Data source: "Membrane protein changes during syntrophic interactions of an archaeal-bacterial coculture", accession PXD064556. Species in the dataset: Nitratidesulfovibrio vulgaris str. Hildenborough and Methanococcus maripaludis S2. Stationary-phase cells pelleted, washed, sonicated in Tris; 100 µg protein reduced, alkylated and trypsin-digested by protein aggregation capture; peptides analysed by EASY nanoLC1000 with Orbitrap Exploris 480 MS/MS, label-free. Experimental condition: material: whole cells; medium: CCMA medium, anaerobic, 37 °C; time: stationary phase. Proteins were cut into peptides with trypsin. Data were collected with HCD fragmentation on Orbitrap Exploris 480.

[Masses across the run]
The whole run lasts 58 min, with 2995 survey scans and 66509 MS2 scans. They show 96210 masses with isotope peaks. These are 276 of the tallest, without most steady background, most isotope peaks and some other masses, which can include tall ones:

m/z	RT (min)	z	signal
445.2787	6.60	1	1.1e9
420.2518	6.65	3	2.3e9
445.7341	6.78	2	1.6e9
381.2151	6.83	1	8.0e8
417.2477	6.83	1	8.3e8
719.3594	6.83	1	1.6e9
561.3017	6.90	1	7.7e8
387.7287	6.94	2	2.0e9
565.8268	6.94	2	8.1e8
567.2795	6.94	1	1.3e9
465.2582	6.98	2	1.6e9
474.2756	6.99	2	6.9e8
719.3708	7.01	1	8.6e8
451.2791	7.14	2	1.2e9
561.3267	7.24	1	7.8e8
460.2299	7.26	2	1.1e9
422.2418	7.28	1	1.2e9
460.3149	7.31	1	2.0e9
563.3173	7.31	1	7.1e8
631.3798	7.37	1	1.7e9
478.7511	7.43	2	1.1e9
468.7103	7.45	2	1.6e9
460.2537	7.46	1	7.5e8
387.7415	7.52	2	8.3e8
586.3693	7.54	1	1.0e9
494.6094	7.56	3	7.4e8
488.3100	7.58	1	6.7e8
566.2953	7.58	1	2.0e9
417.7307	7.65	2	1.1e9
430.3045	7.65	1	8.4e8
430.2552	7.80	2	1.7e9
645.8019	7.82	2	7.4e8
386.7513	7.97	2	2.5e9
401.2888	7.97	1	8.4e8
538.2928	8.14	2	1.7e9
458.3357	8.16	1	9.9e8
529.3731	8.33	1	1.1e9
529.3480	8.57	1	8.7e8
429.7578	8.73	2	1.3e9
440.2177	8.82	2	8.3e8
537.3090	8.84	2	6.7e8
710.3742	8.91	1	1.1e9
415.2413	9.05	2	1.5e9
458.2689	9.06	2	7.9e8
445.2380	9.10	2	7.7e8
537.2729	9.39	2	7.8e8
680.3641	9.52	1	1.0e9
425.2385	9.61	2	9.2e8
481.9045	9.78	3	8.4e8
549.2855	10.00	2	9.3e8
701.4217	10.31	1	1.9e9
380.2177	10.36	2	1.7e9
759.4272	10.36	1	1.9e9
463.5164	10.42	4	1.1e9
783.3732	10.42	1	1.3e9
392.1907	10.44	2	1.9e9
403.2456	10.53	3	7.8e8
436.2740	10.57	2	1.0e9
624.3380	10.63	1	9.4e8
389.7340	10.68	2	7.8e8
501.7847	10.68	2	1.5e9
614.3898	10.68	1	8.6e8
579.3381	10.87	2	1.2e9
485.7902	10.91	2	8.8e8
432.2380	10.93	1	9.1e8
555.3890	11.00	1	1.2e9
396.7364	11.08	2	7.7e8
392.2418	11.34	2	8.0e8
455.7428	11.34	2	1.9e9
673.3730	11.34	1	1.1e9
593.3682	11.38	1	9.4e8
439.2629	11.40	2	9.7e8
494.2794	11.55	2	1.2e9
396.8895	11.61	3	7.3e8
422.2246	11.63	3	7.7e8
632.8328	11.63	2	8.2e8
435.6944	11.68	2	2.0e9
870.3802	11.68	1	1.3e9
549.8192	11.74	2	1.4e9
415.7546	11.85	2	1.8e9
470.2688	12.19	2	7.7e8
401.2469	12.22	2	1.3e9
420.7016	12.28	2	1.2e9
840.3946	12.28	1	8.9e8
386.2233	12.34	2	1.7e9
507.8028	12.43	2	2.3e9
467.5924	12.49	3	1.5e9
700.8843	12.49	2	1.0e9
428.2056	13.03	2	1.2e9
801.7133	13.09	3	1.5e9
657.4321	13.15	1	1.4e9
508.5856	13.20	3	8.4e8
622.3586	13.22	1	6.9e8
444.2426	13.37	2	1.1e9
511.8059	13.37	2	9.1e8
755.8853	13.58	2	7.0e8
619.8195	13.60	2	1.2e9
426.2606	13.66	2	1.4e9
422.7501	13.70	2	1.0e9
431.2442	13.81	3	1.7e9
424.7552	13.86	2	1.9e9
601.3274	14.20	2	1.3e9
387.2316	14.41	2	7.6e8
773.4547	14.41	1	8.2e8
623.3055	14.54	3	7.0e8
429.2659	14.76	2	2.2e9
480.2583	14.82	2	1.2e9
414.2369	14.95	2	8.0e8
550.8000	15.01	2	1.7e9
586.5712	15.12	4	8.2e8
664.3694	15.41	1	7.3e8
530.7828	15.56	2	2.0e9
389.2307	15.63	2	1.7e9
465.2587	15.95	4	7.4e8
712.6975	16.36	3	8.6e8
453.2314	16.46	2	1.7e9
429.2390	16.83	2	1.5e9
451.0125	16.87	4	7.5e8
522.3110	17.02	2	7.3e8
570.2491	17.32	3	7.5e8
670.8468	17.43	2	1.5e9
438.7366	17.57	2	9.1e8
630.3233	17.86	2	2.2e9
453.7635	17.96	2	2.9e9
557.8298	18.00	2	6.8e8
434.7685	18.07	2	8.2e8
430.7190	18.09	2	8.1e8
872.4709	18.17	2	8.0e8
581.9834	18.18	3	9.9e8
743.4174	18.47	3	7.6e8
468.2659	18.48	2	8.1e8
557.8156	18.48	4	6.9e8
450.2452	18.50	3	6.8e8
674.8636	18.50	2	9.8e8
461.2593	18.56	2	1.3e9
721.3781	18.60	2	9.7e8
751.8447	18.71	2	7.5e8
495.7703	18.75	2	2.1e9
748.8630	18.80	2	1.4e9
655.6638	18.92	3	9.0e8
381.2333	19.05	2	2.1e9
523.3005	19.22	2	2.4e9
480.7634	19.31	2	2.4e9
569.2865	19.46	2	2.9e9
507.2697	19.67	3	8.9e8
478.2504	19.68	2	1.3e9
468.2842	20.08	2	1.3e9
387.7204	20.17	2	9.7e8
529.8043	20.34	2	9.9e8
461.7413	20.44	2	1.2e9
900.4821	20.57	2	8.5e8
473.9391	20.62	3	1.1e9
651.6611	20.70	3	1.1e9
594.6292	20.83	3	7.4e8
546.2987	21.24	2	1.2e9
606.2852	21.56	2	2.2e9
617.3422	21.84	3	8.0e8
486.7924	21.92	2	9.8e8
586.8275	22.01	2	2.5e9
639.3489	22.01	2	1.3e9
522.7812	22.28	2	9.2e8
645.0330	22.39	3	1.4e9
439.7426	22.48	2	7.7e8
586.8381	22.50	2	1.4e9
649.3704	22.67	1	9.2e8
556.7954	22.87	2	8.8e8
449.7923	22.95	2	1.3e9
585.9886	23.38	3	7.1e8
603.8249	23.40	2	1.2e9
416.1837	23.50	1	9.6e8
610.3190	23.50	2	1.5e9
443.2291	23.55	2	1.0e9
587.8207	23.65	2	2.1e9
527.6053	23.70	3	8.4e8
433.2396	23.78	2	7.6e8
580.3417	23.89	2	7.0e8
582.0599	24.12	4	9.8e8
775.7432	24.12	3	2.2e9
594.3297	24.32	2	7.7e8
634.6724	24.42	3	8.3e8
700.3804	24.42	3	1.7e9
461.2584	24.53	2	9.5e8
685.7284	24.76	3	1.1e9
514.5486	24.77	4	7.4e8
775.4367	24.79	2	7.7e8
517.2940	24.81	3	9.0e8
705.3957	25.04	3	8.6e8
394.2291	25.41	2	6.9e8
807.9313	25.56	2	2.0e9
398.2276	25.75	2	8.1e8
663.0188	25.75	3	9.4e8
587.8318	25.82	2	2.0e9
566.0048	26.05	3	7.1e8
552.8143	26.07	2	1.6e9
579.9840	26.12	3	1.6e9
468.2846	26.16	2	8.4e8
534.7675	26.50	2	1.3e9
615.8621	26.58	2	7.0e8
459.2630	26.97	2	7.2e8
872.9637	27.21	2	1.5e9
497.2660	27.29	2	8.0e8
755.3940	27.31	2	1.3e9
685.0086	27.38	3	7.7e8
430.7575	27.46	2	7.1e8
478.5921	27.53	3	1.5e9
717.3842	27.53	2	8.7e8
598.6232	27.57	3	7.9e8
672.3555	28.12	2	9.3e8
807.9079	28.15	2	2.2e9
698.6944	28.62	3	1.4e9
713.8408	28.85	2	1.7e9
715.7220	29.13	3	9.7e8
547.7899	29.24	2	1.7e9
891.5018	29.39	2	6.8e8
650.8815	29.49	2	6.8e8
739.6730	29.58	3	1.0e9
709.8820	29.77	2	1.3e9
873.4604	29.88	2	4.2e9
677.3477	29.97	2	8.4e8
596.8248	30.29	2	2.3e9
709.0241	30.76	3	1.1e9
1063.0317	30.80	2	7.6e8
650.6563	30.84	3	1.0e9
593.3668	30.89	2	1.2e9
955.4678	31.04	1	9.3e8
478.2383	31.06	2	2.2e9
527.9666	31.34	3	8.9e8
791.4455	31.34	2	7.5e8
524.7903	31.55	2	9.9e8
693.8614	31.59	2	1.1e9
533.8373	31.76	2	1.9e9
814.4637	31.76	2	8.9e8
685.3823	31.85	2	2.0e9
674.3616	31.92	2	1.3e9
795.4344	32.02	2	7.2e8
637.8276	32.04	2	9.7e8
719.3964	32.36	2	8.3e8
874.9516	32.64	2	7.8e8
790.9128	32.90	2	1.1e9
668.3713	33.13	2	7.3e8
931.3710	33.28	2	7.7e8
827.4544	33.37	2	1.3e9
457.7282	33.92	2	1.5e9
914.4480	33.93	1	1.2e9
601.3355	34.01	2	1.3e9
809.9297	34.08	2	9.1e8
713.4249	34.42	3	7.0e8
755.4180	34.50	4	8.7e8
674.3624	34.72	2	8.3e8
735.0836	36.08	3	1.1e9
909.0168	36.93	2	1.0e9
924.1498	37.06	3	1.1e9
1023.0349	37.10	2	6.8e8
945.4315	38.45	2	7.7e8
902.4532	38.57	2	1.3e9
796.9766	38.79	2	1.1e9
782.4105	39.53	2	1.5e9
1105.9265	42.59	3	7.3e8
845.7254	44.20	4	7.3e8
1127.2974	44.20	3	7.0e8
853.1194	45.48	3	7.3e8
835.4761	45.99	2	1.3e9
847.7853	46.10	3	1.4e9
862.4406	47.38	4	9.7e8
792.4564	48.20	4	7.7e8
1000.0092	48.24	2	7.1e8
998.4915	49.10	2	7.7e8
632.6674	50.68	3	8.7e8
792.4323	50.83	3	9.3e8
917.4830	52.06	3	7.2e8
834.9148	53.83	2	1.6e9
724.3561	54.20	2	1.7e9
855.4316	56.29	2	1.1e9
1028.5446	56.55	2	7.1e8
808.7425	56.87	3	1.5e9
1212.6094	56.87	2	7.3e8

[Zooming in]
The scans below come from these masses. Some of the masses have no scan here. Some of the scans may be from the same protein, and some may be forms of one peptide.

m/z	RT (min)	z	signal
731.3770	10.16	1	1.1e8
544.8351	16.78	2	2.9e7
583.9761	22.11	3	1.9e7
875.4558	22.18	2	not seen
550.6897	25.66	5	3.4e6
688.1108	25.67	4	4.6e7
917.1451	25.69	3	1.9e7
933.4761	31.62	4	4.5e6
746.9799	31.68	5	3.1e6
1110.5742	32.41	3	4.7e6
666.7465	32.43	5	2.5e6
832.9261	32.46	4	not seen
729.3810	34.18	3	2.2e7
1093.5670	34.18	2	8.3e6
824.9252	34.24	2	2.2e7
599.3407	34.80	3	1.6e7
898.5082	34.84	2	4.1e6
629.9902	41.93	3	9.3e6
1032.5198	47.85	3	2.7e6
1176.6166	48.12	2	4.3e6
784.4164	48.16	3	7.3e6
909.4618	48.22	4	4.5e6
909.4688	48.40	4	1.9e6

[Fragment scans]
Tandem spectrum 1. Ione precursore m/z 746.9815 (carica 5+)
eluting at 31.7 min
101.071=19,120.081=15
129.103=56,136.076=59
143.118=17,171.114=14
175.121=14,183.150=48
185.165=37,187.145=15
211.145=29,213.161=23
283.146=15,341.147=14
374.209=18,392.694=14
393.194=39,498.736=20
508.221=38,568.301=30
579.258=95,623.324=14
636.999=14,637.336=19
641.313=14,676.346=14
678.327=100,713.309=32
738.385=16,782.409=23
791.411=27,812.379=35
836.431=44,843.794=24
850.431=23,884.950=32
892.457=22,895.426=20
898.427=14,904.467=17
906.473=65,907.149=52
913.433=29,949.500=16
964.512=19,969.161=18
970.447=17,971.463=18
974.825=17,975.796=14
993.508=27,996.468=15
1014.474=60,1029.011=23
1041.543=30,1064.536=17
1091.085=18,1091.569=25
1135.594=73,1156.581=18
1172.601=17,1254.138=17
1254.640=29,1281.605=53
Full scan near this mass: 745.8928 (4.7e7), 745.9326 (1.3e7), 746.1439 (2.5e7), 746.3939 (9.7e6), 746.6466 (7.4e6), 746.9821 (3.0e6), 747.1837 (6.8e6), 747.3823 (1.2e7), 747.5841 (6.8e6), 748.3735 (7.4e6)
Candidate sequences:
#1 MDRFYVTTPIYYVNAKPHLGHAYTTIVADSMR, probability 99%
Fragment ions:
  120.081 immonium F
  136.076 immonium Y
  143.118 int(LG-CO)
  171.114 int(LG)
  175.121 y_1
  183.150 int(PI-CO)
  185.165 int(IV-CO)
  211.145 int(PI)
  213.161 int(IV)
  374.209 int(PIY)
  393.194 y_3
  498.736 b_8-H2O^2
  508.221 y_4
  579.258 y_5
  678.327 y_6
  713.309 b_5
  791.411 y_7
  812.379 b_6
  836.431 y_15^2
  884.950 y_16^2
  892.457 y_8
  895.426 b_7-H2O
  906.473 y_24^3
  913.433 b_7
  993.508 y_9
  996.468 b_8-H2O
  1014.474 b_8
  1041.543 y_19^2
  1091.085 y_20^2
  1156.581 y_10
  1172.601 y_21^2
  1254.138 y_22^2
  1254.640 y_22^2 M+1

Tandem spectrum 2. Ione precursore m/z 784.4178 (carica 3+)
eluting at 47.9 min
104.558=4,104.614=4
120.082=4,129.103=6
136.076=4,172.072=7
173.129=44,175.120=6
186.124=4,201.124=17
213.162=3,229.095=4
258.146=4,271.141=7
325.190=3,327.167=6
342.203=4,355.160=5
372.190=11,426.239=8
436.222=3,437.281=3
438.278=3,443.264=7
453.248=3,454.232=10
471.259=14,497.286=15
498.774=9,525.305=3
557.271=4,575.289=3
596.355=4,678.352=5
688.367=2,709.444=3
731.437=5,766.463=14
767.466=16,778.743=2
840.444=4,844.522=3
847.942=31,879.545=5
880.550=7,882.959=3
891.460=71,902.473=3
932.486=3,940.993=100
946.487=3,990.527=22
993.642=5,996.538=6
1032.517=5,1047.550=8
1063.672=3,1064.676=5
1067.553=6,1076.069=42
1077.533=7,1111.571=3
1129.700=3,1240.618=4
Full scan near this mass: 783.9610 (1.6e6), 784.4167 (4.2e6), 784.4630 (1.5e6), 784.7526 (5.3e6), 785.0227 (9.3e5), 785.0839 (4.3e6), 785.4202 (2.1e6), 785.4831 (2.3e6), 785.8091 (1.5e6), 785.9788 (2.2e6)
Candidate sequences:
#1 SLGNVVSPLEMIDRYGLNAFR, probability 99%
Fragment ions:
  120.082 immonium F
  136.076 immonium Y
  172.072 int(GN)
  173.129 a_2
  175.120 y_1
  201.124 b_2
  258.146 b_3
  271.141 int(GNV)
  355.160 b_4-NH3
  372.190 b_4
  443.264 a_5
  453.248 b_5-H2O
  454.232 b_5-NH3
  471.259 b_5
  498.774 y_8^2
  678.352 y_11^2
  778.743 precursor-NH3^3
  840.444 y_7
  847.942 y_14^2
  891.460 y_15^2
  932.486 y_16-NH3^2
  940.993 y_16^2
  990.527 y_17^2
  996.538 b_10
  1047.550 y_18^2
  1067.553 y_19-NH3^2
  1076.069 y_19^2
  1111.571 y_9

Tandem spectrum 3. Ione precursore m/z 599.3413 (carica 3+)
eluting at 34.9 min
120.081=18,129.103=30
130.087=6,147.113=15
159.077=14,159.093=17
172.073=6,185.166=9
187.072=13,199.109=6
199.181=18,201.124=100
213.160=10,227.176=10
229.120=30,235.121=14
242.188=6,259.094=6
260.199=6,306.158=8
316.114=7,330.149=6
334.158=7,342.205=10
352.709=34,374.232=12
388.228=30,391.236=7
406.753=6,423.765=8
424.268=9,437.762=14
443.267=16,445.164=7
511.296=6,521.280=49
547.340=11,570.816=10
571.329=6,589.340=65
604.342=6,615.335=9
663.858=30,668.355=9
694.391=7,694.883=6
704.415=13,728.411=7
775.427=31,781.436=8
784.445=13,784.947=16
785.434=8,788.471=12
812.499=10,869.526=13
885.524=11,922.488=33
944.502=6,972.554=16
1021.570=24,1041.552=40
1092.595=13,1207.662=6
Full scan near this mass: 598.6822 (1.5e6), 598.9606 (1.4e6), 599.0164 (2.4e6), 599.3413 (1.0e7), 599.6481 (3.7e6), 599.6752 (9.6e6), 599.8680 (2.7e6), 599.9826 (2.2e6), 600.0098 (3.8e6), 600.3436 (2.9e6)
Candidate sequences:
#1 DILKPHAVFWPTMLK, probability 99%
Fragment ions:
  120.081 immonium F
  129.103 y_1-H2O
  130.087 y_1-NH3
  147.113 y_1
  159.093 immonium W
  199.109 int(PT)
  199.181 int(IL-CO)
  201.124 a_2
  227.176 int(IL)
  229.120 b_2
  235.121 int(PH)
  242.188 y_2-H2O
  260.199 y_2
  306.158 int(PHA)
  330.149 int(PTM)
  334.158 int(FW)
  342.205 b_3
  352.709 b_6^2
  388.228 b_7^2
  391.236 y_3
  437.762 b_8^2
  511.296 b_9^2
  571.329 y_5-H2O
  589.340 y_5
  604.342 b_10^2
  615.335 y_10^2
  663.858 y_11^2
  694.391 b_12-H2O^2
  694.883 b_12-NH3^2
  704.415 b_6
  775.427 y_6
  784.445 y_13^2
  784.947 y_13^2 M+1
  922.488 y_7
  1092.595 y_9
  1207.662 b_10

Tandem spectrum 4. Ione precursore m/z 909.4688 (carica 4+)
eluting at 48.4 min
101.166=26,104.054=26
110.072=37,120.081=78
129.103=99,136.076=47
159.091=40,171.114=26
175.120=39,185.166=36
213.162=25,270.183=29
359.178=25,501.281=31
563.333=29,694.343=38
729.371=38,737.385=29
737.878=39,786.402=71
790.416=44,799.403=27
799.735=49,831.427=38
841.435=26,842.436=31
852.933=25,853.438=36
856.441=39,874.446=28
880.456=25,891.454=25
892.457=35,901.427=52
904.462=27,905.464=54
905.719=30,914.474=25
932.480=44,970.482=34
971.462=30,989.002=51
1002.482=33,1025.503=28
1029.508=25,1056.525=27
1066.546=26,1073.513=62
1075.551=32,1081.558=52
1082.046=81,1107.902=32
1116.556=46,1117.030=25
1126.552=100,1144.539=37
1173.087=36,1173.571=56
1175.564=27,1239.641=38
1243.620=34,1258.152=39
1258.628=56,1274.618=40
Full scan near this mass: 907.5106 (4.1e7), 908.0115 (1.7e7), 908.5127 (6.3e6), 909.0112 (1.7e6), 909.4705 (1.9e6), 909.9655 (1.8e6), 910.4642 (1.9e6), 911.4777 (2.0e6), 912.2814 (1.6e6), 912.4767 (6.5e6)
Candidate sequences:
#1 AGVSPKDFVDGVSGQFRDLWPHLGVEYDQFIR, probability 90%
Fragment ions:
  110.072 immonium H
  120.081 immonium F
  136.076 immonium Y
  159.091 immonium W
  175.120 y_1
  270.183 int(LGV)
  563.333 y_4
  737.385 y_12^2
  799.403 b_22^3
  799.735 b_22^3 M+1
  841.435 y_6
  874.446 b_17^2
  970.482 y_7
  1056.525 b_11-NH3
  1073.513 b_11
  1081.558 b_20^2
  1116.556 b_30^3
  1126.552 y_9
  1239.641 y_10
  1274.618 b_24-H2O^2
Probably mixed in: NMITGAAQMDGAIIVVAATDGPMPQTR [z=3] - b_3 359.178, y_4 501.281, y_7 786.402, y_8 901.427, y_12 1243.620

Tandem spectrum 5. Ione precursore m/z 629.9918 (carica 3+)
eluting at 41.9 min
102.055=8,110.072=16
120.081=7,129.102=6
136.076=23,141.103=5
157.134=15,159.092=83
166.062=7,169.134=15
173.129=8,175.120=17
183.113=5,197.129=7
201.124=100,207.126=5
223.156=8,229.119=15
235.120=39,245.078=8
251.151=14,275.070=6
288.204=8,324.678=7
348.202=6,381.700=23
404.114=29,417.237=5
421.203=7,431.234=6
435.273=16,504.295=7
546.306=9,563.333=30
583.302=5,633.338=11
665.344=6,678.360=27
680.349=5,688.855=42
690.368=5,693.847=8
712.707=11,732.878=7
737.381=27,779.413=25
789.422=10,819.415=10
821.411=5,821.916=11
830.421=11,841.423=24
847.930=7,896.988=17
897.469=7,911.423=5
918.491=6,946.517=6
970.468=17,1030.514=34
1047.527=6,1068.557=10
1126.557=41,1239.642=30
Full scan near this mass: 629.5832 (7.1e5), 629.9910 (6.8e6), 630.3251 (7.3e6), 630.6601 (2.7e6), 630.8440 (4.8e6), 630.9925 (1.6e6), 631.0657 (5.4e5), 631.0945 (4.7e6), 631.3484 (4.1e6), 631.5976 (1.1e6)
Relative to scan 4, the neutral mass is about 1746.89 Da lighter. Recurring here: scan 4's y_1, y_4, y_6, y_7, y_9, y_10 and y_12^2.
Candidate sequences:
#1 DLWPHLGVEYDQFIR, probability 99%
Fragment ions:
  102.055 immonium E
  110.072 immonium H
  120.081 immonium F
  136.076 immonium Y
  159.092 immonium W
  175.120 y_1
  201.124 a_2
  207.126 int(PH-CO)
  223.156 int(HL-CO)
  229.119 b_2
  235.120 int(PH)
  251.151 int(HL)
  288.204 y_2
  348.202 int(PHL)
  381.700 b_6^2
  421.203 int(WPH)
  435.273 y_3
  504.295 int(PHLGV)
  546.306 y_4-NH3
  563.333 y_4
  633.338 int(PHLGVE)
  678.360 y_5
  688.855 y_11^2
  737.381 y_12^2
  819.415 b_7
  821.411 y_13-H2O^2
  830.421 y_13^2
  841.423 y_6
  918.491 b_8
  970.468 y_7
  1047.527 b_9
  1126.557 y_9
  1239.642 y_10

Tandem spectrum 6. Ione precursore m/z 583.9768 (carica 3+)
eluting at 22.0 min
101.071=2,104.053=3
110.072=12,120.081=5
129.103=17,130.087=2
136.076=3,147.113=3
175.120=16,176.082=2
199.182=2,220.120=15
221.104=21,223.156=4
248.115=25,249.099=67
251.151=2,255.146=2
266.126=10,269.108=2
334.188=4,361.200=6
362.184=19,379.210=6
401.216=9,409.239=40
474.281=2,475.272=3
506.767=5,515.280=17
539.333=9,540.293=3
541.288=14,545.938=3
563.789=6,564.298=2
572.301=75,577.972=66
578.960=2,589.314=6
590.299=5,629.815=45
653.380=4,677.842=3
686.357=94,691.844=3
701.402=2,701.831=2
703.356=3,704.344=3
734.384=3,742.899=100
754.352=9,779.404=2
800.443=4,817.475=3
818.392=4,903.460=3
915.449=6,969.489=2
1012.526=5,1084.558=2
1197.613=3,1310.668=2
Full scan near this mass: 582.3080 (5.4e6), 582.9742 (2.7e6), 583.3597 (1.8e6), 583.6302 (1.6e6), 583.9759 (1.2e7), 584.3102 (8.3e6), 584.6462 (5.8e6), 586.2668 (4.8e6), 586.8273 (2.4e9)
Candidate sequences:
#1 QHILDNPDFIRPER, probability 99%
Fragment ions:
  101.071 a_1
  110.072 immonium H
  120.081 immonium F
  175.120 y_1
  223.156 int(HI-CO)
  248.115 b_2-H2O
  249.099 b_2-NH3
  251.151 int(HI)
  266.126 b_2
  361.200 b_3-H2O
  362.184 b_3-NH3
  379.210 b_3
  401.216 y_3
  409.239 y_6^2
  474.281 b_4-H2O
  475.272 b_4-NH3
  506.767 y_8-NH3^2
  515.280 y_8^2
  540.293 y_4-NH3
  541.288 y_13^3
  563.789 y_9-NH3^2
  572.301 y_9^2
  577.972 precursor-H2O^3
  589.314 b_5-H2O
  590.299 b_5-NH3
  629.815 y_10^2
  653.380 y_5-NH3
  677.842 y_11-NH3^2
  686.357 y_11^2
  703.356 b_6-H2O
  704.344 b_6-NH3
  734.384 y_12-NH3^2
  742.899 y_12^2
  779.404 b_13-H2O^2
  800.443 y_6-NH3
  817.475 y_6
  1012.526 y_8-NH3

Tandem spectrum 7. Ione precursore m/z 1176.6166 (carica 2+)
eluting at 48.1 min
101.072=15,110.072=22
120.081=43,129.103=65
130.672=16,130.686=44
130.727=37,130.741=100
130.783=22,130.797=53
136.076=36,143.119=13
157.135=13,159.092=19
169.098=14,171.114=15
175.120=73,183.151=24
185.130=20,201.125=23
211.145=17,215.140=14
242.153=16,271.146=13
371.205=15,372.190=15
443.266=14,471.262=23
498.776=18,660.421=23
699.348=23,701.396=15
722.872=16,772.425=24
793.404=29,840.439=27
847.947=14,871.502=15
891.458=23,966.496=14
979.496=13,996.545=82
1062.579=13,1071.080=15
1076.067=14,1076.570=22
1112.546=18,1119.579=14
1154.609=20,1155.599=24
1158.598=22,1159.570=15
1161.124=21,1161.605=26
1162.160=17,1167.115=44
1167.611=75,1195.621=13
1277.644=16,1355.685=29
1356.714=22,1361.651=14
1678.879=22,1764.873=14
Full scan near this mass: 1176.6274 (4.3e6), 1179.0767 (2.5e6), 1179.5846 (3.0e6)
Candidate sequences:
#1 SLGNVVSPLEMIDRYGLNAFR at M+1, probability 90%
Fragment ions:
  120.081 immonium F
  136.076 immonium Y
  175.120 y_1
  201.125 b_2
  372.190 b_4
  443.266 a_5
  471.262 b_5
  840.439 y_7
  847.947 y_14^2
  891.458 y_15^2
  996.545 b_10
  1076.067 y_19^2
  1076.570 y_19^2 M+1
  1167.115 precursor-H2O^2
  1167.611 precursor-NH3^2
  1355.685 b_13
  1764.873 y_15-NH3

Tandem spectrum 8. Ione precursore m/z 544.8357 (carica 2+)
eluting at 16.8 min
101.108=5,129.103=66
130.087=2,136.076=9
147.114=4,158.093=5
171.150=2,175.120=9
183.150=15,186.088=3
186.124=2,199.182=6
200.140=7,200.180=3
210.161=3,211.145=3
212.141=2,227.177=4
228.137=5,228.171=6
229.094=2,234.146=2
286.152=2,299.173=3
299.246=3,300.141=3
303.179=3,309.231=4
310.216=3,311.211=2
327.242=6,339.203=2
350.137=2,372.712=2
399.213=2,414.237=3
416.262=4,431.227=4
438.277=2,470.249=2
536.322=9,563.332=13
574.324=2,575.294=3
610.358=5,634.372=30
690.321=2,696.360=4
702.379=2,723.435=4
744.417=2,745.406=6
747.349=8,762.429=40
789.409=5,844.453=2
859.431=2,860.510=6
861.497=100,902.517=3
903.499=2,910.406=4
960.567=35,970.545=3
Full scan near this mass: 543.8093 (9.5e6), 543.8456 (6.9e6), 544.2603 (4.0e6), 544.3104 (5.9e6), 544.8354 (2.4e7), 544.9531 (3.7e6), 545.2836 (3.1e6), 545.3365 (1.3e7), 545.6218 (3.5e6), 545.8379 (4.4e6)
Candidate sequences:
#1 KVVQAFLQR, probability 99%
Fragment ions:
  101.108 a_1
  158.093 y_1-NH3
  175.120 y_1
  200.140 int(VQ-CO)
  210.161 b_2-H2O
  211.145 b_2-NH3
  228.137 int(VQ)
  228.171 b_2
  286.152 y_2-NH3
  299.246 a_3
  303.179 y_2
  309.231 b_3-H2O
  310.216 b_3-NH3
  327.242 b_3
  416.262 y_3
  438.277 b_4-NH3
  536.322 precursor-NH3^2
  563.332 y_4
  634.372 y_5
  745.406 y_6-NH3
  762.429 y_6
  861.497 y_7
  960.567 y_8
Probably mixed in: NALSQADQLK [z=2] - y_1 147.114, b_2 186.088, b_3 299.173, y_5 574.324, y_6 702.379, y_7 789.409

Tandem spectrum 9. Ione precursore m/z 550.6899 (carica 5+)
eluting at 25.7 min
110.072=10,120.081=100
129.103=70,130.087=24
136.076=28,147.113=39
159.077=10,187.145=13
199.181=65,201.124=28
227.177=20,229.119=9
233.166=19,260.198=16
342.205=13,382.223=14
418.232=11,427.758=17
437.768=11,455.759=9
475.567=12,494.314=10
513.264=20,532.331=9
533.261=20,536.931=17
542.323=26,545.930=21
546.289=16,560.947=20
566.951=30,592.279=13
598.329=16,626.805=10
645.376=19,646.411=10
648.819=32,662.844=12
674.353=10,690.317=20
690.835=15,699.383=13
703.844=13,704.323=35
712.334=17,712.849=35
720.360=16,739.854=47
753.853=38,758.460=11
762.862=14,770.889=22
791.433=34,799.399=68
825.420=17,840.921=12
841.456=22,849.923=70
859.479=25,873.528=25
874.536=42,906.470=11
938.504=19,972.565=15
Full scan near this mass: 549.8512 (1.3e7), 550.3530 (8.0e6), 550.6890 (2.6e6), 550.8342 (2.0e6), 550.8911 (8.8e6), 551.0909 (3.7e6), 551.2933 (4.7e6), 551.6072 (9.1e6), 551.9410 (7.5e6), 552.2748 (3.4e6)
Candidate sequences:
#1 LLGKDTYFLTGTDEHGDKIVQAAEK, probability 99%
Fragment ions:
  110.072 immonium H
  120.081 immonium F
  129.103 y_1-H2O
  130.087 y_1-NH3
  136.076 immonium Y
  147.113 y_1
  159.077 int(TG)
  199.181 a_2
  227.177 b_2
  418.232 y_4
  546.289 y_5
  566.951 y_16^3
  598.329 y_11^2
  662.844 y_12^2
  720.360 y_13^2
  770.889 y_14^2
  791.433 b_7
  799.399 y_15^2
  825.420 b_23^3
  840.921 y_16-H2O^2
  849.923 y_16^2
  906.470 y_17^2
  938.504 b_8

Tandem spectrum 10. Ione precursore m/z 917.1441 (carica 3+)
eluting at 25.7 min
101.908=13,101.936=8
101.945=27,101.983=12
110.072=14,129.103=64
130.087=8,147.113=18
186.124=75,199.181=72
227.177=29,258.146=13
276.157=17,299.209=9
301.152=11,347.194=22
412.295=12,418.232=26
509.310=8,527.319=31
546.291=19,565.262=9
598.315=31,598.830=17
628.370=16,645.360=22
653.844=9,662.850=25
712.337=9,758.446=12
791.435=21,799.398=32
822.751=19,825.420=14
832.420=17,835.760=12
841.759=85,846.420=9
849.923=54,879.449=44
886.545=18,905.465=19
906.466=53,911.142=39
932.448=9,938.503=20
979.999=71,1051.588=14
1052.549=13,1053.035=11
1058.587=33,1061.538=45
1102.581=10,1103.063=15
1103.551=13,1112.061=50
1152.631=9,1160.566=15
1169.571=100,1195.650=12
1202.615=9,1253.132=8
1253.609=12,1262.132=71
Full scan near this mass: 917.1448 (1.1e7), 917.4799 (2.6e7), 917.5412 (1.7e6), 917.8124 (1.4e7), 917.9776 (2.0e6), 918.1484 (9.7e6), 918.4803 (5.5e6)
The same neutral mass as scan 9, in a different charge state and at about the same time. Shared peaks include that scan's b_8, y_1, y_4, y_5, y_12^2, y_15^2, y_16^2 and y_17^2.
Candidate sequences:
#1 LLGKDTYFLTGTDEHGDKIVQAAEK, probability 99%
Fragment ions:
  110.072 immonium H
  129.103 y_1-H2O
  130.087 y_1-NH3
  147.113 y_1
  186.124 int(GK)
  199.181 a_2
  227.177 b_2
  258.146 y_2-H2O
  276.157 y_2
  299.209 int(LGK)
  301.152 int(GKD)
  347.194 y_3
  412.295 b_4
  418.232 y_4
  509.310 b_5-H2O
  527.319 b_5
  546.291 y_5
  628.370 b_6
  645.360 y_6
  653.844 y_12-H2O^2
  662.850 y_12^2
  758.446 y_7
  791.435 b_7
  799.398 y_15^2
  822.751 y_22^3
  841.759 y_23^3
  846.420 b_15^2
  849.923 y_16^2
  879.449 y_24^3
  886.545 y_8
  906.466 y_17^2
  911.142 precursor-H2O^3
  932.448 b_17^2
  938.503 b_8
  979.999 y_18^2
  1051.588 b_9
  1053.035 b_19^2
  1058.587 y_10
  1061.538 y_19^2
  1102.581 b_20^2
  1103.551 y_20-NH3^2
  1112.061 y_20^2
  1152.631 b_10
  1160.566 y_21-H2O^2
  1169.571 y_21^2
  1195.650 y_11
  1253.132 y_23-H2O^2
  1253.609 y_23-NH3^2
  1262.132 y_23^2

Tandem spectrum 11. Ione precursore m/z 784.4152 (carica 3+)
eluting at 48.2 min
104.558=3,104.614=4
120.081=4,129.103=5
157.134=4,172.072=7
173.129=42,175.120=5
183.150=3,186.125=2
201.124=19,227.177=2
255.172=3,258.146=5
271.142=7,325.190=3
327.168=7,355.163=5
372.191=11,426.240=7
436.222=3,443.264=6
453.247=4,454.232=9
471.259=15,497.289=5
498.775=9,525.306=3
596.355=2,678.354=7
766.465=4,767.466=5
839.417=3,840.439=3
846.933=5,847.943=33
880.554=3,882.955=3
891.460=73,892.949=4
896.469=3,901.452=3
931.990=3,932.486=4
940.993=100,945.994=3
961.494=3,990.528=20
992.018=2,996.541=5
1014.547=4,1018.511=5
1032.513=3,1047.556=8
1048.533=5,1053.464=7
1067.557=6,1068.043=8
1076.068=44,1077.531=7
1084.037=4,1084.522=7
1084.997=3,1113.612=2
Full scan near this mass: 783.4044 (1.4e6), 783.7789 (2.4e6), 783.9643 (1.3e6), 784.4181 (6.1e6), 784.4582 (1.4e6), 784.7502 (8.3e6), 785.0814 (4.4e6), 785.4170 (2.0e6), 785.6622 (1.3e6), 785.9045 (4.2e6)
Same precursor as scan 2 and at about the same time. Recurring here: that scan's y_8^2, y_11^2, y_14^2, y_15^2, y_16^2, y_17^2, y_18^2 and y_19^2.
Candidate sequences:
#1 SLGNVVSPLEMIDRYGLNAFR, probability 99%
Fragment ions:
  120.081 immonium F
  172.072 int(GN)
  173.129 a_2
  175.120 y_1
  201.124 b_2
  258.146 b_3
  271.142 int(GNV)
  355.163 b_4-NH3
  372.191 b_4
  443.264 a_5
  453.247 b_5-H2O
  454.232 b_5-NH3
  471.259 b_5
  498.775 y_8^2
  678.354 y_11^2
  840.439 y_7
  847.943 y_14^2
  891.460 y_15^2
  931.990 y_16-H2O^2
  932.486 y_16-NH3^2
  940.993 y_16^2
  990.528 y_17^2
  996.541 b_10
  1047.556 y_18^2
  1076.068 y_19^2

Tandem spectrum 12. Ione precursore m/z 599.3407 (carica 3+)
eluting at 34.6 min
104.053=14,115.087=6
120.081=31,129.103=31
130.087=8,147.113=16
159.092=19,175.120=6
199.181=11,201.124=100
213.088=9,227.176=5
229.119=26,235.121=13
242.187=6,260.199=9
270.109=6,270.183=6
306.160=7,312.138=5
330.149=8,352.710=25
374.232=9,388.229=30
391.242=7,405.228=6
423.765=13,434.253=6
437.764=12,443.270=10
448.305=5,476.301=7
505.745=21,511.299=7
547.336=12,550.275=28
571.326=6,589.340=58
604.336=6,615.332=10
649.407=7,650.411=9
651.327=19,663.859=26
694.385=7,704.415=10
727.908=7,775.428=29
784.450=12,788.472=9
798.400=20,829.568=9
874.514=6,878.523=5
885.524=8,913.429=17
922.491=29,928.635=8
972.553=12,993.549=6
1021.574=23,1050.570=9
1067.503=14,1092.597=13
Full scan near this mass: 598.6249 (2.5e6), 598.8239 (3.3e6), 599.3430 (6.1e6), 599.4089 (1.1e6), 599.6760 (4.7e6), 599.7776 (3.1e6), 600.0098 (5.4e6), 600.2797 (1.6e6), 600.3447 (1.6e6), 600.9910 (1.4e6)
Same precursor as scan 3 and at about the same time. Recurring here: that scan's y_3, y_5, y_6, y_7, y_9, y_10^2, y_11^2 and y_13^2.
Candidate sequences:
#1 DILKPHAVFWPTMLK, probability 99%
Fragment ions:
  104.053 immonium M
  120.081 immonium F
  129.103 y_1-H2O
  130.087 y_1-NH3
  147.113 y_1
  159.092 immonium W
  199.181 int(IL-CO)
  201.124 a_2
  227.176 int(IL)
  229.119 b_2
  235.121 int(PH)
  242.187 y_2-H2O
  260.199 y_2
  306.160 int(PHA)
  312.138 int(PTM-H2O)
  330.149 int(PTM)
  352.710 b_6^2
  388.229 b_7^2
  391.242 y_3
  405.228 int(PHAV)
  434.253 int(KPHA)
  437.764 b_8^2
  476.301 int(LKPH)
  511.299 b_9^2
  571.326 y_5-H2O
  589.340 y_5
  604.336 b_10^2
  615.332 y_10^2
  663.859 y_11^2
  694.385 b_12-H2O^2
  704.415 b_6
  727.908 y_12^2
  775.428 y_6
  784.450 y_13^2
  874.514 b_8
  922.491 y_7
  1092.597 y_9

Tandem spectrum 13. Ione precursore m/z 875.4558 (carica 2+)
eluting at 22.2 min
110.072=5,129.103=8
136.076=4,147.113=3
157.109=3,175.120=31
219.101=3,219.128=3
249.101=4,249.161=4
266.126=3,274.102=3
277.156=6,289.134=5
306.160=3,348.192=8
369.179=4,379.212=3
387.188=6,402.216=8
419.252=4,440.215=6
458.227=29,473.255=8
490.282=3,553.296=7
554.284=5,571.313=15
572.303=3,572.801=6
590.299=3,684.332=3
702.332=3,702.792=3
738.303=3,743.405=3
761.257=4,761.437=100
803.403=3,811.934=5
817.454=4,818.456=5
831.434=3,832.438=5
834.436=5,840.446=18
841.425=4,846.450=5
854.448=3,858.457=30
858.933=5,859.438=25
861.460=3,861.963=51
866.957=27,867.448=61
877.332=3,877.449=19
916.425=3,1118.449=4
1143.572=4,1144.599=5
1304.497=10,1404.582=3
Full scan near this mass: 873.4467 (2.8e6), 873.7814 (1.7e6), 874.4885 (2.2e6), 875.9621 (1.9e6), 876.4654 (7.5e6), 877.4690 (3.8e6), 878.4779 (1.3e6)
The same neutral mass as scan 6, in a different charge state and at about the same time. Shared peaks include that scan's b_2, b_3, y_1 and y_9^2.
Candidate sequences:
#1 QHILDNPDFIRPER, probability 85%
#2 another sequence or form, probability 15%
Fragment ions:
  110.072 immonium H
  157.109 y_1-H2O
  175.120 y_1
  249.101 b_2-NH3
  266.126 b_2
  379.212 b_3
  458.227 b_8-H2O^2
  572.303 y_9^2
  590.299 b_5-NH3
  817.454 y_6
  866.957 precursor-NH3^2
  916.425 b_8-NH3
  1143.572 y_9

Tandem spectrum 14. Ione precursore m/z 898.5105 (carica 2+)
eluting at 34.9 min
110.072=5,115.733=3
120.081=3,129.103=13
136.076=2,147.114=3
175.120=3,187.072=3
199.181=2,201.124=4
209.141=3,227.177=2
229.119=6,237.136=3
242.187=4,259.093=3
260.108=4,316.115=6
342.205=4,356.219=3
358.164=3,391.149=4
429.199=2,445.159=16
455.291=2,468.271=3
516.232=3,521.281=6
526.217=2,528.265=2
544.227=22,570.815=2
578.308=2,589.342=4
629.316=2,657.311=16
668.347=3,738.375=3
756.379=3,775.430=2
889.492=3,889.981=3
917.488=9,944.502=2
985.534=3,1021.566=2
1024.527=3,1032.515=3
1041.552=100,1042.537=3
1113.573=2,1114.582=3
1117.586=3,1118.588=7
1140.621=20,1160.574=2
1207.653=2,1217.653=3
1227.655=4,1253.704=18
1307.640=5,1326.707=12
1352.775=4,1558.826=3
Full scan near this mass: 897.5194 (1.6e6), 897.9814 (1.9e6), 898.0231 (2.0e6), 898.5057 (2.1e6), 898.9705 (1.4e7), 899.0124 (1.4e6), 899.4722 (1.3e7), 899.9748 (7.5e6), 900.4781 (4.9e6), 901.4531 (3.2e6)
The same neutral mass as scan 3, at another charge and at about the same time. The peaks in common include that scan's b_2, b_3, b_10, y_1, y_5 and y_6.
Candidate sequences:
#1 DILKPHAVFWPTMLK, probability 90%
Fragment ions:
  110.072 immonium H
  120.081 immonium F
  129.103 y_1-H2O
  147.114 y_1
  201.124 a_2
  229.119 b_2
  242.187 y_2-H2O
  342.205 b_3
  589.342 y_5
  775.430 y_6
  889.492 precursor-H2O^2
  889.981 precursor-NH3^2
  1207.653 b_10
  1326.707 y_11
Probably mixed in: DAEEVLVPYLAEHGVR [z=2] - y_1 175.120, b_2 187.072, b_3 316.115, b_4 445.159, y_4 468.271, b_5 544.227, b_6 657.311, y_6 668.347, b_7 756.379, y_8 944.502, y_9 1041.552, y_10 1140.621, y_11 1253.704, y_12 1352.775

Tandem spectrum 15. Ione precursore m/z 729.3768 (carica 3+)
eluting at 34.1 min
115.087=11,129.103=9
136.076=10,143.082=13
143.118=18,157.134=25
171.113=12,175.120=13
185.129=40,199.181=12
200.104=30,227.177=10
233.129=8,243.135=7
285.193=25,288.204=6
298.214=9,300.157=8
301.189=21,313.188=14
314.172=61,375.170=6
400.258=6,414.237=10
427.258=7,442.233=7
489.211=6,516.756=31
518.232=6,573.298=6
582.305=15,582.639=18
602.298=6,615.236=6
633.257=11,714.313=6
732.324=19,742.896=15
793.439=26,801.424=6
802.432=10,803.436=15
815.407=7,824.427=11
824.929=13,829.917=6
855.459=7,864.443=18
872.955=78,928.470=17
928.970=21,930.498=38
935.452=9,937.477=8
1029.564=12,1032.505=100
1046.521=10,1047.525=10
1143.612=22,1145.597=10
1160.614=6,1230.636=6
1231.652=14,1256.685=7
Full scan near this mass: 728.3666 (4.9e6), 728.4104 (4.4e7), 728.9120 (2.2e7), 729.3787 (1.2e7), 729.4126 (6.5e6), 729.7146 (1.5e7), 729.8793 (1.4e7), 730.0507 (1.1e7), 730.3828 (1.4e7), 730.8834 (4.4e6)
Candidate sequences:
#1 AAGLEPYNNLNVHGYWLVR, probability 99%
Fragment ions:
  115.087 a_2
  136.076 immonium Y
  143.082 b_2
  175.120 y_1
  200.104 b_3
  285.193 a_4
  300.157 int(GLE)
  313.188 b_4
  375.170 int(PYN)
  414.237 a_5
  442.233 b_5
  489.211 int(PYNN)
  602.298 int(PYNNL)
  742.896 y_12^2
  793.439 y_6
  824.427 y_13^2
  824.929 y_13^2 M+1
  864.443 y_14-NH3^2
  872.955 y_14^2
  928.470 y_15-H2O^2
  928.970 y_15-NH3^2
  930.498 y_7
  937.477 y_15^2
  1029.564 y_8
  1143.612 y_9
  1256.685 y_10
Probably mixed in: ALELPGFTDDVPGK [z=2] - b_2 185.129, y_3 301.189, b_3 314.172, y_4 400.258, b_4 427.258, y_9 935.452, y_10 1032.505

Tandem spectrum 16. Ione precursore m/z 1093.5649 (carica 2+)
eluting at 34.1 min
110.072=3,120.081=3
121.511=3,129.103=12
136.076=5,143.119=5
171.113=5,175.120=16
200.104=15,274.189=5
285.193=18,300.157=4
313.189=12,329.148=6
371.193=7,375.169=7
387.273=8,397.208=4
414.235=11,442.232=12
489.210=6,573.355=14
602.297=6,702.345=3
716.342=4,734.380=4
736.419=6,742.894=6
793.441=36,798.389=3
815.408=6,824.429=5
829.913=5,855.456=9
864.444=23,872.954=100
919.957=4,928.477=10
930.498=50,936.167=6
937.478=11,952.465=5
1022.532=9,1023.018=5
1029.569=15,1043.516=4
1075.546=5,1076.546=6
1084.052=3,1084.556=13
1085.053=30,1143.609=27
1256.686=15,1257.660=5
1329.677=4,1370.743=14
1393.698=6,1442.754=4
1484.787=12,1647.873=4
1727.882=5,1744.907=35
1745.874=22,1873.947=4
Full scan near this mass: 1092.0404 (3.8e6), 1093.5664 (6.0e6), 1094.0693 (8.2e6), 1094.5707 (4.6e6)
Same neutral mass as scan 15, at another charge and at about the same time. The peaks in common include scan 15's y_7, y_8, y_9, y_10, y_12^2, y_13^2, y_14^2 and y_15^2.
Candidate sequences:
#1 AAGLEPYNNLNVHGYWLVR, probability 99%
Fragment ions:
  110.072 immonium H
  136.076 immonium Y
  143.119 int(GL-CO)
  171.113 int(GL)
  175.120 y_1
  200.104 b_3
  274.189 y_2
  285.193 a_4
  300.157 int(GLE)
  313.189 b_4
  371.193 int(AGLE)
  375.169 int(PYN)
  387.273 y_3
  397.208 int(GLEP)
  414.235 a_5
  442.232 b_5
  489.210 int(PYNN)
  573.355 y_4
  602.297 int(PYNNL)
  702.345 b_7
  716.342 int(PYNNLN)
  734.380 y_12-NH3^2
  736.419 y_5
  742.894 y_12^2
  793.441 y_6
  798.389 b_8-H2O
  824.429 y_13^2
  864.444 y_14-NH3^2
  872.954 y_14^2
  928.477 y_15-H2O^2
  930.498 y_7
  937.478 y_15^2
  1022.532 y_17^2
  1029.569 y_8
  1043.516 b_10
  1084.556 precursor-H2O^2
  1085.053 precursor-NH3^2
  1143.609 y_9
  1256.686 y_10
  1370.743 y_11
  1393.698 b_13
  1484.787 y_12
  1727.882 y_14-NH3
  1744.907 y_14
  1873.947 y_15

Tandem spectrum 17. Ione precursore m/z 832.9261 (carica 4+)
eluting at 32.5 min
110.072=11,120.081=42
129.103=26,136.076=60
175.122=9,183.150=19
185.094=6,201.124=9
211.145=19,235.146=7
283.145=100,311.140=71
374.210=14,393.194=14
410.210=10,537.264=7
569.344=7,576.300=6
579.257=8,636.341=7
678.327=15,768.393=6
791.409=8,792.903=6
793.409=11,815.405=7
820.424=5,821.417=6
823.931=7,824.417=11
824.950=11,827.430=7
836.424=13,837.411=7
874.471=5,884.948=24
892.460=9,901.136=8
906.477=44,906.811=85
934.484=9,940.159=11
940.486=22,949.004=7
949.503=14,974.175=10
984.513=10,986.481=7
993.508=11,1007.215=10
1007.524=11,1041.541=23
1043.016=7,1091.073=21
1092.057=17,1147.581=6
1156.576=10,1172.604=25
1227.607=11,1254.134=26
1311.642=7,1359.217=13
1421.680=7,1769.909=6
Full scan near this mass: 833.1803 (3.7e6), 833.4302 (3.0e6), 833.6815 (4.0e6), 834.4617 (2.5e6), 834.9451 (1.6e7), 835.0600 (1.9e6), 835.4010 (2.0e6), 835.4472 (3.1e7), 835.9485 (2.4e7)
Compared with scan 1, this peptide measures about 402.20 Da lighter. The peaks in common include that scan's y_10, y_15^2, y_16^2, y_19^2, y_20^2, y_21^2, y_22^2 and y_24^3.
Candidate sequences:
#1 FYVTTPIYYVNAKPHLGHAYTTIVADSMR, probability 90%
Fragment ions:
  110.072 immonium H
  120.081 immonium F
  136.076 immonium Y
  175.122 y_1
  183.150 int(PI-CO)
  201.124 int(VT)
  211.145 int(PI)
  283.145 a_2
  311.140 b_2
  374.210 int(PIY)
  393.194 y_3
  410.210 b_3
  579.257 y_5
  636.341 int(PIYYV)
  678.327 y_6
  791.409 y_7
  820.424 b_14-H2O^2
  827.430 y_15-H2O^2
  836.424 y_15^2
  884.948 y_16^2
  892.460 y_8
  906.477 y_24^3
  906.811 y_24^3 M+1
  940.159 y_25^3
  940.486 y_17-NH3^2
  949.004 y_17^2
  949.503 y_17^2 M+1
  984.513 y_18^2
  993.508 y_9
  1041.541 y_19^2
  1091.073 y_20^2
  1156.576 y_10
  1172.604 y_21^2
  1227.607 y_11
  1254.134 y_22^2
  1359.217 y_24^2
  1421.680 y_13

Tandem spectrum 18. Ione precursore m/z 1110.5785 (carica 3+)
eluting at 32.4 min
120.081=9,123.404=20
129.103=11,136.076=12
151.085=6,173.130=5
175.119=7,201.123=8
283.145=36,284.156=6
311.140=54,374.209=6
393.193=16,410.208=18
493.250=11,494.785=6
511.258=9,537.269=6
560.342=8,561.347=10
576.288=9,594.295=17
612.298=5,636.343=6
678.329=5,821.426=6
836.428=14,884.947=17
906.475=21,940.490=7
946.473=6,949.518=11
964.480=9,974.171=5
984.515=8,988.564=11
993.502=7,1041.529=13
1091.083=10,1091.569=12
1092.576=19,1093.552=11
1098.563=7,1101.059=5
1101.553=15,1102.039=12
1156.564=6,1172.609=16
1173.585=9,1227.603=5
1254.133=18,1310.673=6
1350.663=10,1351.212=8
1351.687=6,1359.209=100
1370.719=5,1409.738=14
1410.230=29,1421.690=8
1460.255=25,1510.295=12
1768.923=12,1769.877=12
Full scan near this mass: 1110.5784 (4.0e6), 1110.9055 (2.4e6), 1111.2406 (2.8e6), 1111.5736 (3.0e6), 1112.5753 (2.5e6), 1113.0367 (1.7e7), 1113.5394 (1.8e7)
Candidate sequences:
#1 FYVTTPIYYVNAKPHLGHAYTTIVADSMR at M+1, probability 99%
Fragment ions:
  120.081 immonium F
  136.076 immonium Y
  173.130 int(VT-CO)
  175.119 y_1
  201.123 int(VT)
  283.145 a_2
  311.140 b_2
  374.209 int(PIY)
  393.193 y_3
  410.208 b_3
  493.250 b_4-H2O
  511.258 b_4
  537.269 int(PIYY)
  594.295 b_5-H2O
  612.298 b_5
  636.343 int(PIYYV)
  678.329 y_6
  836.428 y_15^2
  884.947 y_16^2
  940.490 y_17-NH3^2
  984.515 y_18^2
  993.502 y_9
  1041.529 y_19^2
  1091.083 y_20^2
  1156.564 y_10
  1172.609 y_21^2
  1227.603 y_11
  1254.133 y_22^2
  1310.673 y_23^2
  1350.663 y_24-NH3^2
  1359.209 y_24^2
  1409.738 y_25^2
  1410.230 y_25^2 M+1
  1421.690 y_13
  1460.255 y_26^2

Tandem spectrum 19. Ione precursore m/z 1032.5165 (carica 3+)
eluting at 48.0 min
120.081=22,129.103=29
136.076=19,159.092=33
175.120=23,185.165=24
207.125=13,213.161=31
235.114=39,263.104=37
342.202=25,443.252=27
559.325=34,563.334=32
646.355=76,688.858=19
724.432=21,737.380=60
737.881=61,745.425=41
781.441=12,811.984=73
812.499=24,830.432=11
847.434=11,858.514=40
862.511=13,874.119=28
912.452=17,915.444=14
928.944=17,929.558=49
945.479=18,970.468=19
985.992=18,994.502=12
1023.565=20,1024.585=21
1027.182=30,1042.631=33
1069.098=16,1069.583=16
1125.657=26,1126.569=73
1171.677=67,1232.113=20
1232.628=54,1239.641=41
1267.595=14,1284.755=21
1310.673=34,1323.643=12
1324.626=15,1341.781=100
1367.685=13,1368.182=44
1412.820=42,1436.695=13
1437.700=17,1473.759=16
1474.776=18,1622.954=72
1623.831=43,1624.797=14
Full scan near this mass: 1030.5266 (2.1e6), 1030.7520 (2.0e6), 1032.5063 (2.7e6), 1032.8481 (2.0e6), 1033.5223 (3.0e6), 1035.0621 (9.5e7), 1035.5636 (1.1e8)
Relative to scan 4, this peptide measures about 539.32 Da lighter. Shared peaks include that scan's y_1, y_4, y_7, y_9, y_10 and y_12^2.
Candidate sequences:
#1 DFVDGVSGQFRDLWPHLGVEYDQFIR, probability 90%
Fragment ions:
  120.081 immonium F
  136.076 immonium Y
  159.092 immonium W
  175.120 y_1
  263.104 b_2
  563.334 y_4
  688.858 y_11^2
  737.380 y_12^2
  737.881 y_12^2 M+1
  830.432 y_13^2
  928.944 b_16^2
  970.468 y_7
  1126.569 y_9
  1232.113 y_20^2
  1239.641 y_10
  1367.685 y_23^2
  1436.695 b_13
  1437.700 b_13 M+1
  1473.759 y_12
Probably mixed in: IVETPLAGIEIAIVSPSLSR [z=2] - b_2 213.161, b_3 342.202, b_4 443.252, y_5 559.325, y_6 646.355, b_7 724.432, y_7 745.425, y_8 858.514, y_10 1042.631, y_11 1171.677, y_12 1284.755, y_13 1341.781, y_14 1412.820, y_16 1622.954

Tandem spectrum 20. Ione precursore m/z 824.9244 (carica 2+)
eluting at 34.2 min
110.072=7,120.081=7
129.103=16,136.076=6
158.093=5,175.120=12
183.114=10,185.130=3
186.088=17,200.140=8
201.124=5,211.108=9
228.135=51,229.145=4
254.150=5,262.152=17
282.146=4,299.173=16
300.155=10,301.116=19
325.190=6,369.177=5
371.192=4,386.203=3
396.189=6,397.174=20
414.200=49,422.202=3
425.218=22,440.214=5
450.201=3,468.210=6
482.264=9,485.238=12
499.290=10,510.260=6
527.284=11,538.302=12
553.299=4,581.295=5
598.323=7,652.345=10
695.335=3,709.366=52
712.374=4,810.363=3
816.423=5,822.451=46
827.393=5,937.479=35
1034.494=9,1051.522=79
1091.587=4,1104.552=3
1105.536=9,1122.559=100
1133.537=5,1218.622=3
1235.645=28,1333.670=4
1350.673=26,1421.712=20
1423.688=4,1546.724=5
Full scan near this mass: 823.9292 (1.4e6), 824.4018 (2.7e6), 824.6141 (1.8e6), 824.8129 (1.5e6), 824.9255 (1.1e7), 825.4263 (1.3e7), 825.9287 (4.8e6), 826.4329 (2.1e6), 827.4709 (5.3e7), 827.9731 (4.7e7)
Candidate sequences:
#1 LNADLANDLGNLYSR, probability 98%
Fragment ions:
  136.076 immonium Y
  158.093 y_1-NH3
  175.120 y_1
  185.130 int(LA)
  186.088 int(NA)
  200.140 a_2
  211.108 b_2-NH3
  228.135 b_2
  262.152 y_2
  282.146 b_3-NH3
  299.173 b_3
  300.155 int(ADL)
  301.116 int(NAD)
  371.192 int(ADLA)
  386.203 a_4
  396.189 b_4-H2O
  397.174 b_4-NH3
  414.200 b_4
  425.218 y_3
  499.290 a_5
  510.260 b_5-NH3
  527.284 b_5
  538.302 y_4
  581.295 b_6-NH3
  598.323 b_6
  652.345 y_5
  695.335 b_7-NH3
  709.366 y_6
  810.363 b_8-NH3
  822.451 y_7
  827.393 b_8
  937.479 y_8
  1034.494 y_9-NH3
  1051.522 y_9
  1104.552 y_10-H2O
  1105.536 y_10-NH3
  1122.559 y_10
  1218.622 y_11-NH3
  1235.645 y_11
  1350.673 y_12
  1421.712 y_13

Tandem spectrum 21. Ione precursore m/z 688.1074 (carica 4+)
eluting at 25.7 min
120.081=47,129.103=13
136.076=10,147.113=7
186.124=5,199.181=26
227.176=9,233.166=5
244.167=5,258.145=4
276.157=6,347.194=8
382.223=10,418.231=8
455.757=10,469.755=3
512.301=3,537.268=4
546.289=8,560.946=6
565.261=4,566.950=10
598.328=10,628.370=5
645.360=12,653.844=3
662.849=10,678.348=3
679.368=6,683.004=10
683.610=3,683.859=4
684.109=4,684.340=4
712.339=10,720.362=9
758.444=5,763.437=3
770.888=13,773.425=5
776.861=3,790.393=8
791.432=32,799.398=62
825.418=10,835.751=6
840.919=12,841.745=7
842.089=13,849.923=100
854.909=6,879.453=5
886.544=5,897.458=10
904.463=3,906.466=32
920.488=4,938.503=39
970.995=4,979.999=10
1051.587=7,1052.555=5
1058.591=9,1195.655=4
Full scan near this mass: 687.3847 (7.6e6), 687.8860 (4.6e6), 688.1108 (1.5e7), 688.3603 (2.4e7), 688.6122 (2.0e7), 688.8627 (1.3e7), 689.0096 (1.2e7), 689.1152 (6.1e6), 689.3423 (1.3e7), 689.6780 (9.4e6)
The same neutral mass as scan 10, in a different charge state and at about the same time. Recurring here: scan 10's y_10, y_11, y_12^2, y_15^2, y_16^2, y_17^2, y_18^2 and y_24^3.
Candidate sequences:
#1 LLGKDTYFLTGTDEHGDKIVQAAEK, probability 99%
Fragment ions:
  120.081 immonium F
  129.103 y_1-H2O
  136.076 immonium Y
  147.113 y_1
  186.124 int(GK)
  199.181 a_2
  227.176 b_2
  258.145 y_2-H2O
  276.157 y_2
  347.194 y_3
  418.231 y_4
  469.755 b_8^2
  546.289 y_5
  566.950 y_16^3
  598.328 y_11^2
  628.370 b_6
  645.360 y_6
  653.844 y_12-H2O^2
  662.849 y_12^2
  683.610 precursor-H2O^4
  683.859 precursor-NH3^4
  684.109 precursor-NH3^4 M+1
  720.362 y_13^2
  758.444 y_7
  763.437 a_7
  770.888 y_14^2
  773.425 b_7-H2O
  790.393 y_15-H2O^2
  791.432 b_7
  799.398 y_15^2
  840.919 y_16-H2O^2
  849.923 y_16^2
  879.453 y_24^3
  886.544 y_8
  897.458 y_17-H2O^2
  906.466 y_17^2
  920.488 b_8-H2O
  938.503 b_8
  970.995 y_18-H2O^2
  979.999 y_18^2
  1051.587 b_9
  1058.591 y_10
  1195.655 y_11

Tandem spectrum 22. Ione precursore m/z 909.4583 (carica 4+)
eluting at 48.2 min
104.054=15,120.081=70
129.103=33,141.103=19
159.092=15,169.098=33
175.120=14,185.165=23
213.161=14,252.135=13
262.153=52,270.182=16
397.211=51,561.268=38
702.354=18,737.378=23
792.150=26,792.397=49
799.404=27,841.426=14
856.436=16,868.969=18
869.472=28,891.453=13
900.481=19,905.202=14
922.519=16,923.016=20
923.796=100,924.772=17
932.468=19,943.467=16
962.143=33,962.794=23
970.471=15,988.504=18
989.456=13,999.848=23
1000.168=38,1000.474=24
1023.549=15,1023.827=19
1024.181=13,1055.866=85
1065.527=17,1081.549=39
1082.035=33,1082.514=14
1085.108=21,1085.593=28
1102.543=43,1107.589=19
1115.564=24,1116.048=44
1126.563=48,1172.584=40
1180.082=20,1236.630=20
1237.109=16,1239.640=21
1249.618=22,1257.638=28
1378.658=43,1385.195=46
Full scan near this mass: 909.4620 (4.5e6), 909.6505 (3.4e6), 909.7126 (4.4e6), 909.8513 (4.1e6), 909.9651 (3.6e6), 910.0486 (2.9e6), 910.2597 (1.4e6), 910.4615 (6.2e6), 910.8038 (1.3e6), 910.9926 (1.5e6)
Same precursor as scan 4 and at about the same time. Shared peaks include scan 4's b_20^2, b_22^3, y_1, y_6, y_7, y_9, y_10 and y_12^2.
Candidate sequences:
#1 AGVSPKDFVDGVSGQFRDLWPHLGVEYDQFIR, probability 90%
Fragment ions:
  120.081 immonium F
  159.092 immonium W
  175.120 y_1
  262.153 b_6-NH3^2
  270.182 int(LGV)
  702.354 int(PKDFVD)
  737.378 y_12^2
  799.404 b_22^3
  841.426 y_6
  905.202 precursor-NH3^4
  970.471 y_7
  988.504 b_19^2
  1081.549 b_20^2
  1126.563 y_9
  1180.082 y_19-NH3^2
  1239.640 y_10

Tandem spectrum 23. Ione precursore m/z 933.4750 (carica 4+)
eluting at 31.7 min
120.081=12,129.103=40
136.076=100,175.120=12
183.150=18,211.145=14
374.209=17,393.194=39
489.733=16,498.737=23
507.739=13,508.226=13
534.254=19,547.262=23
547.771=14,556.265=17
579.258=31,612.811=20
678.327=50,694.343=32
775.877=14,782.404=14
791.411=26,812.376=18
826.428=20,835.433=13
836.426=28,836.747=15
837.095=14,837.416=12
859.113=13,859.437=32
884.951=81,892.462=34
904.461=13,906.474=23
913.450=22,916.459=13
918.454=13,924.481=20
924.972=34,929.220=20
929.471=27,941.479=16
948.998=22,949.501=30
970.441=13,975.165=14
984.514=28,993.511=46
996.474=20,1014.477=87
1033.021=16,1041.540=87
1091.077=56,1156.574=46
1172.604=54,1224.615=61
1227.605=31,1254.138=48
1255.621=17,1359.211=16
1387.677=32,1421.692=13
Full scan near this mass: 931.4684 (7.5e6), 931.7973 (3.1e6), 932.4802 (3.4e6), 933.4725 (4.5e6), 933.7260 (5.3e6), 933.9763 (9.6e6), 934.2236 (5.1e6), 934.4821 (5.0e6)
Same neutral mass as scan 1, at another charge and at about the same time. Recurring here: that scan's y_10, y_15^2, y_16^2, y_19^2, y_20^2, y_21^2, y_22^2 and y_24^3.
Candidate sequences:
#1 MDRFYVTTPIYYVNAKPHLGHAYTTIVADSMR, probability 99%
Fragment ions:
  120.081 immonium F
  136.076 immonium Y
  175.120 y_1
  183.150 int(PI-CO)
  211.145 int(PI)
  374.209 int(PIY)
  393.194 y_3
  498.737 b_8-H2O^2
  507.739 b_8^2
  508.226 y_4
  547.262 b_9-H2O^2
  556.265 b_9^2
  579.258 y_5
  612.811 b_10^2
  678.327 y_6
  694.343 b_11^2
  775.877 b_12^2
  791.411 y_7
  812.376 b_6
  835.433 b_21^3
  836.426 y_15^2
  859.113 b_22^3
  884.951 y_16^2
  892.462 y_8
  906.474 y_24^3
  929.220 precursor-NH3^4
  929.471 precursor-NH3^4 M+1
  948.998 y_17^2
  949.501 y_17^2 M+1
  984.514 y_18^2
  993.511 y_9
  996.474 b_8-H2O
  1014.477 b_8
  1033.021 y_19-NH3^2
  1041.540 y_19^2
  1091.077 y_20^2
  1156.574 y_10
  1172.604 y_21^2
  1224.615 b_10
  1227.605 y_11
  1254.138 y_22^2
  1359.211 y_24^2
  1387.677 b_11
  1421.692 y_13

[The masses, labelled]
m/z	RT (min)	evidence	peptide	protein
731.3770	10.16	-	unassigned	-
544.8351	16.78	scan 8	KVVQAFLQR	metG
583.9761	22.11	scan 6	QHILDNPDFIRPER	metG
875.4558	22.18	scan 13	QHILDNPDFIRPER	metG
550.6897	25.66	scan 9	LLGKDTYFLTGTDEHGDKIVQAAEK	metG
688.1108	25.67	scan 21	LLGKDTYFLTGTDEHGDKIVQAAEK	metG
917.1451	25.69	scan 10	LLGKDTYFLTGTDEHGDKIVQAAEK	metG
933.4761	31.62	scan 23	MDRFYVTTPIYYVNAKPHLGHAYTTIVADSMR	metG
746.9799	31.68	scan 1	MDRFYVTTPIYYVNAKPHLGHAYTTIVADSMR	metG
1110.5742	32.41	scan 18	FYVTTPIYYVNAKPHLGHAYTTIVADSMR at M+1	metG
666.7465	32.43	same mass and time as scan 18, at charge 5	FYVTTPIYYVNAKPHLGHAYTTIVADSMR at M+1	metG
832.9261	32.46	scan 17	FYVTTPIYYVNAKPHLGHAYTTIVADSMR	metG
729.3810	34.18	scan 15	AAGLEPYNNLNVHGYWLVR	metG
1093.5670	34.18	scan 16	AAGLEPYNNLNVHGYWLVR	metG
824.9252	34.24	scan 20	LNADLANDLGNLYSR	metG
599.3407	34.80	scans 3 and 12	DILKPHAVFWPTMLK	metG
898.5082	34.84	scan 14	DILKPHAVFWPTMLK	metG
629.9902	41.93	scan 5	DLWPHLGVEYDQFIR	metG
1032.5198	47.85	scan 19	DFVDGVSGQFRDLWPHLGVEYDQFIR	metG
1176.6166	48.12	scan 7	SLGNVVSPLEMIDRYGLNAFR at M+1	metG
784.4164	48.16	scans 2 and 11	SLGNVVSPLEMIDRYGLNAFR	metG
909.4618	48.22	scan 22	AGVSPKDFVDGVSGQFRDLWPHLGVEYDQFIR	metG
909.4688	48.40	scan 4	AGVSPKDFVDGVSGQFRDLWPHLGVEYDQFIR	metG

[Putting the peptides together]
- Scans 1, 2, 3, 4, 5, 6, 7, 8, 9, 10, 11, 12, 13, 14, 15, 16, 17, 18, 19, 20, 21, 22 and 23: 12 peptides of Methionine--tRNA ligase (metG, Q72AE2, Nitratidesulfovibrio vulgaris). These scans cover residues 1-32, 37-93, 101-109, 171-184, 260-293, 300-320 and 344-358 of its 663 residues.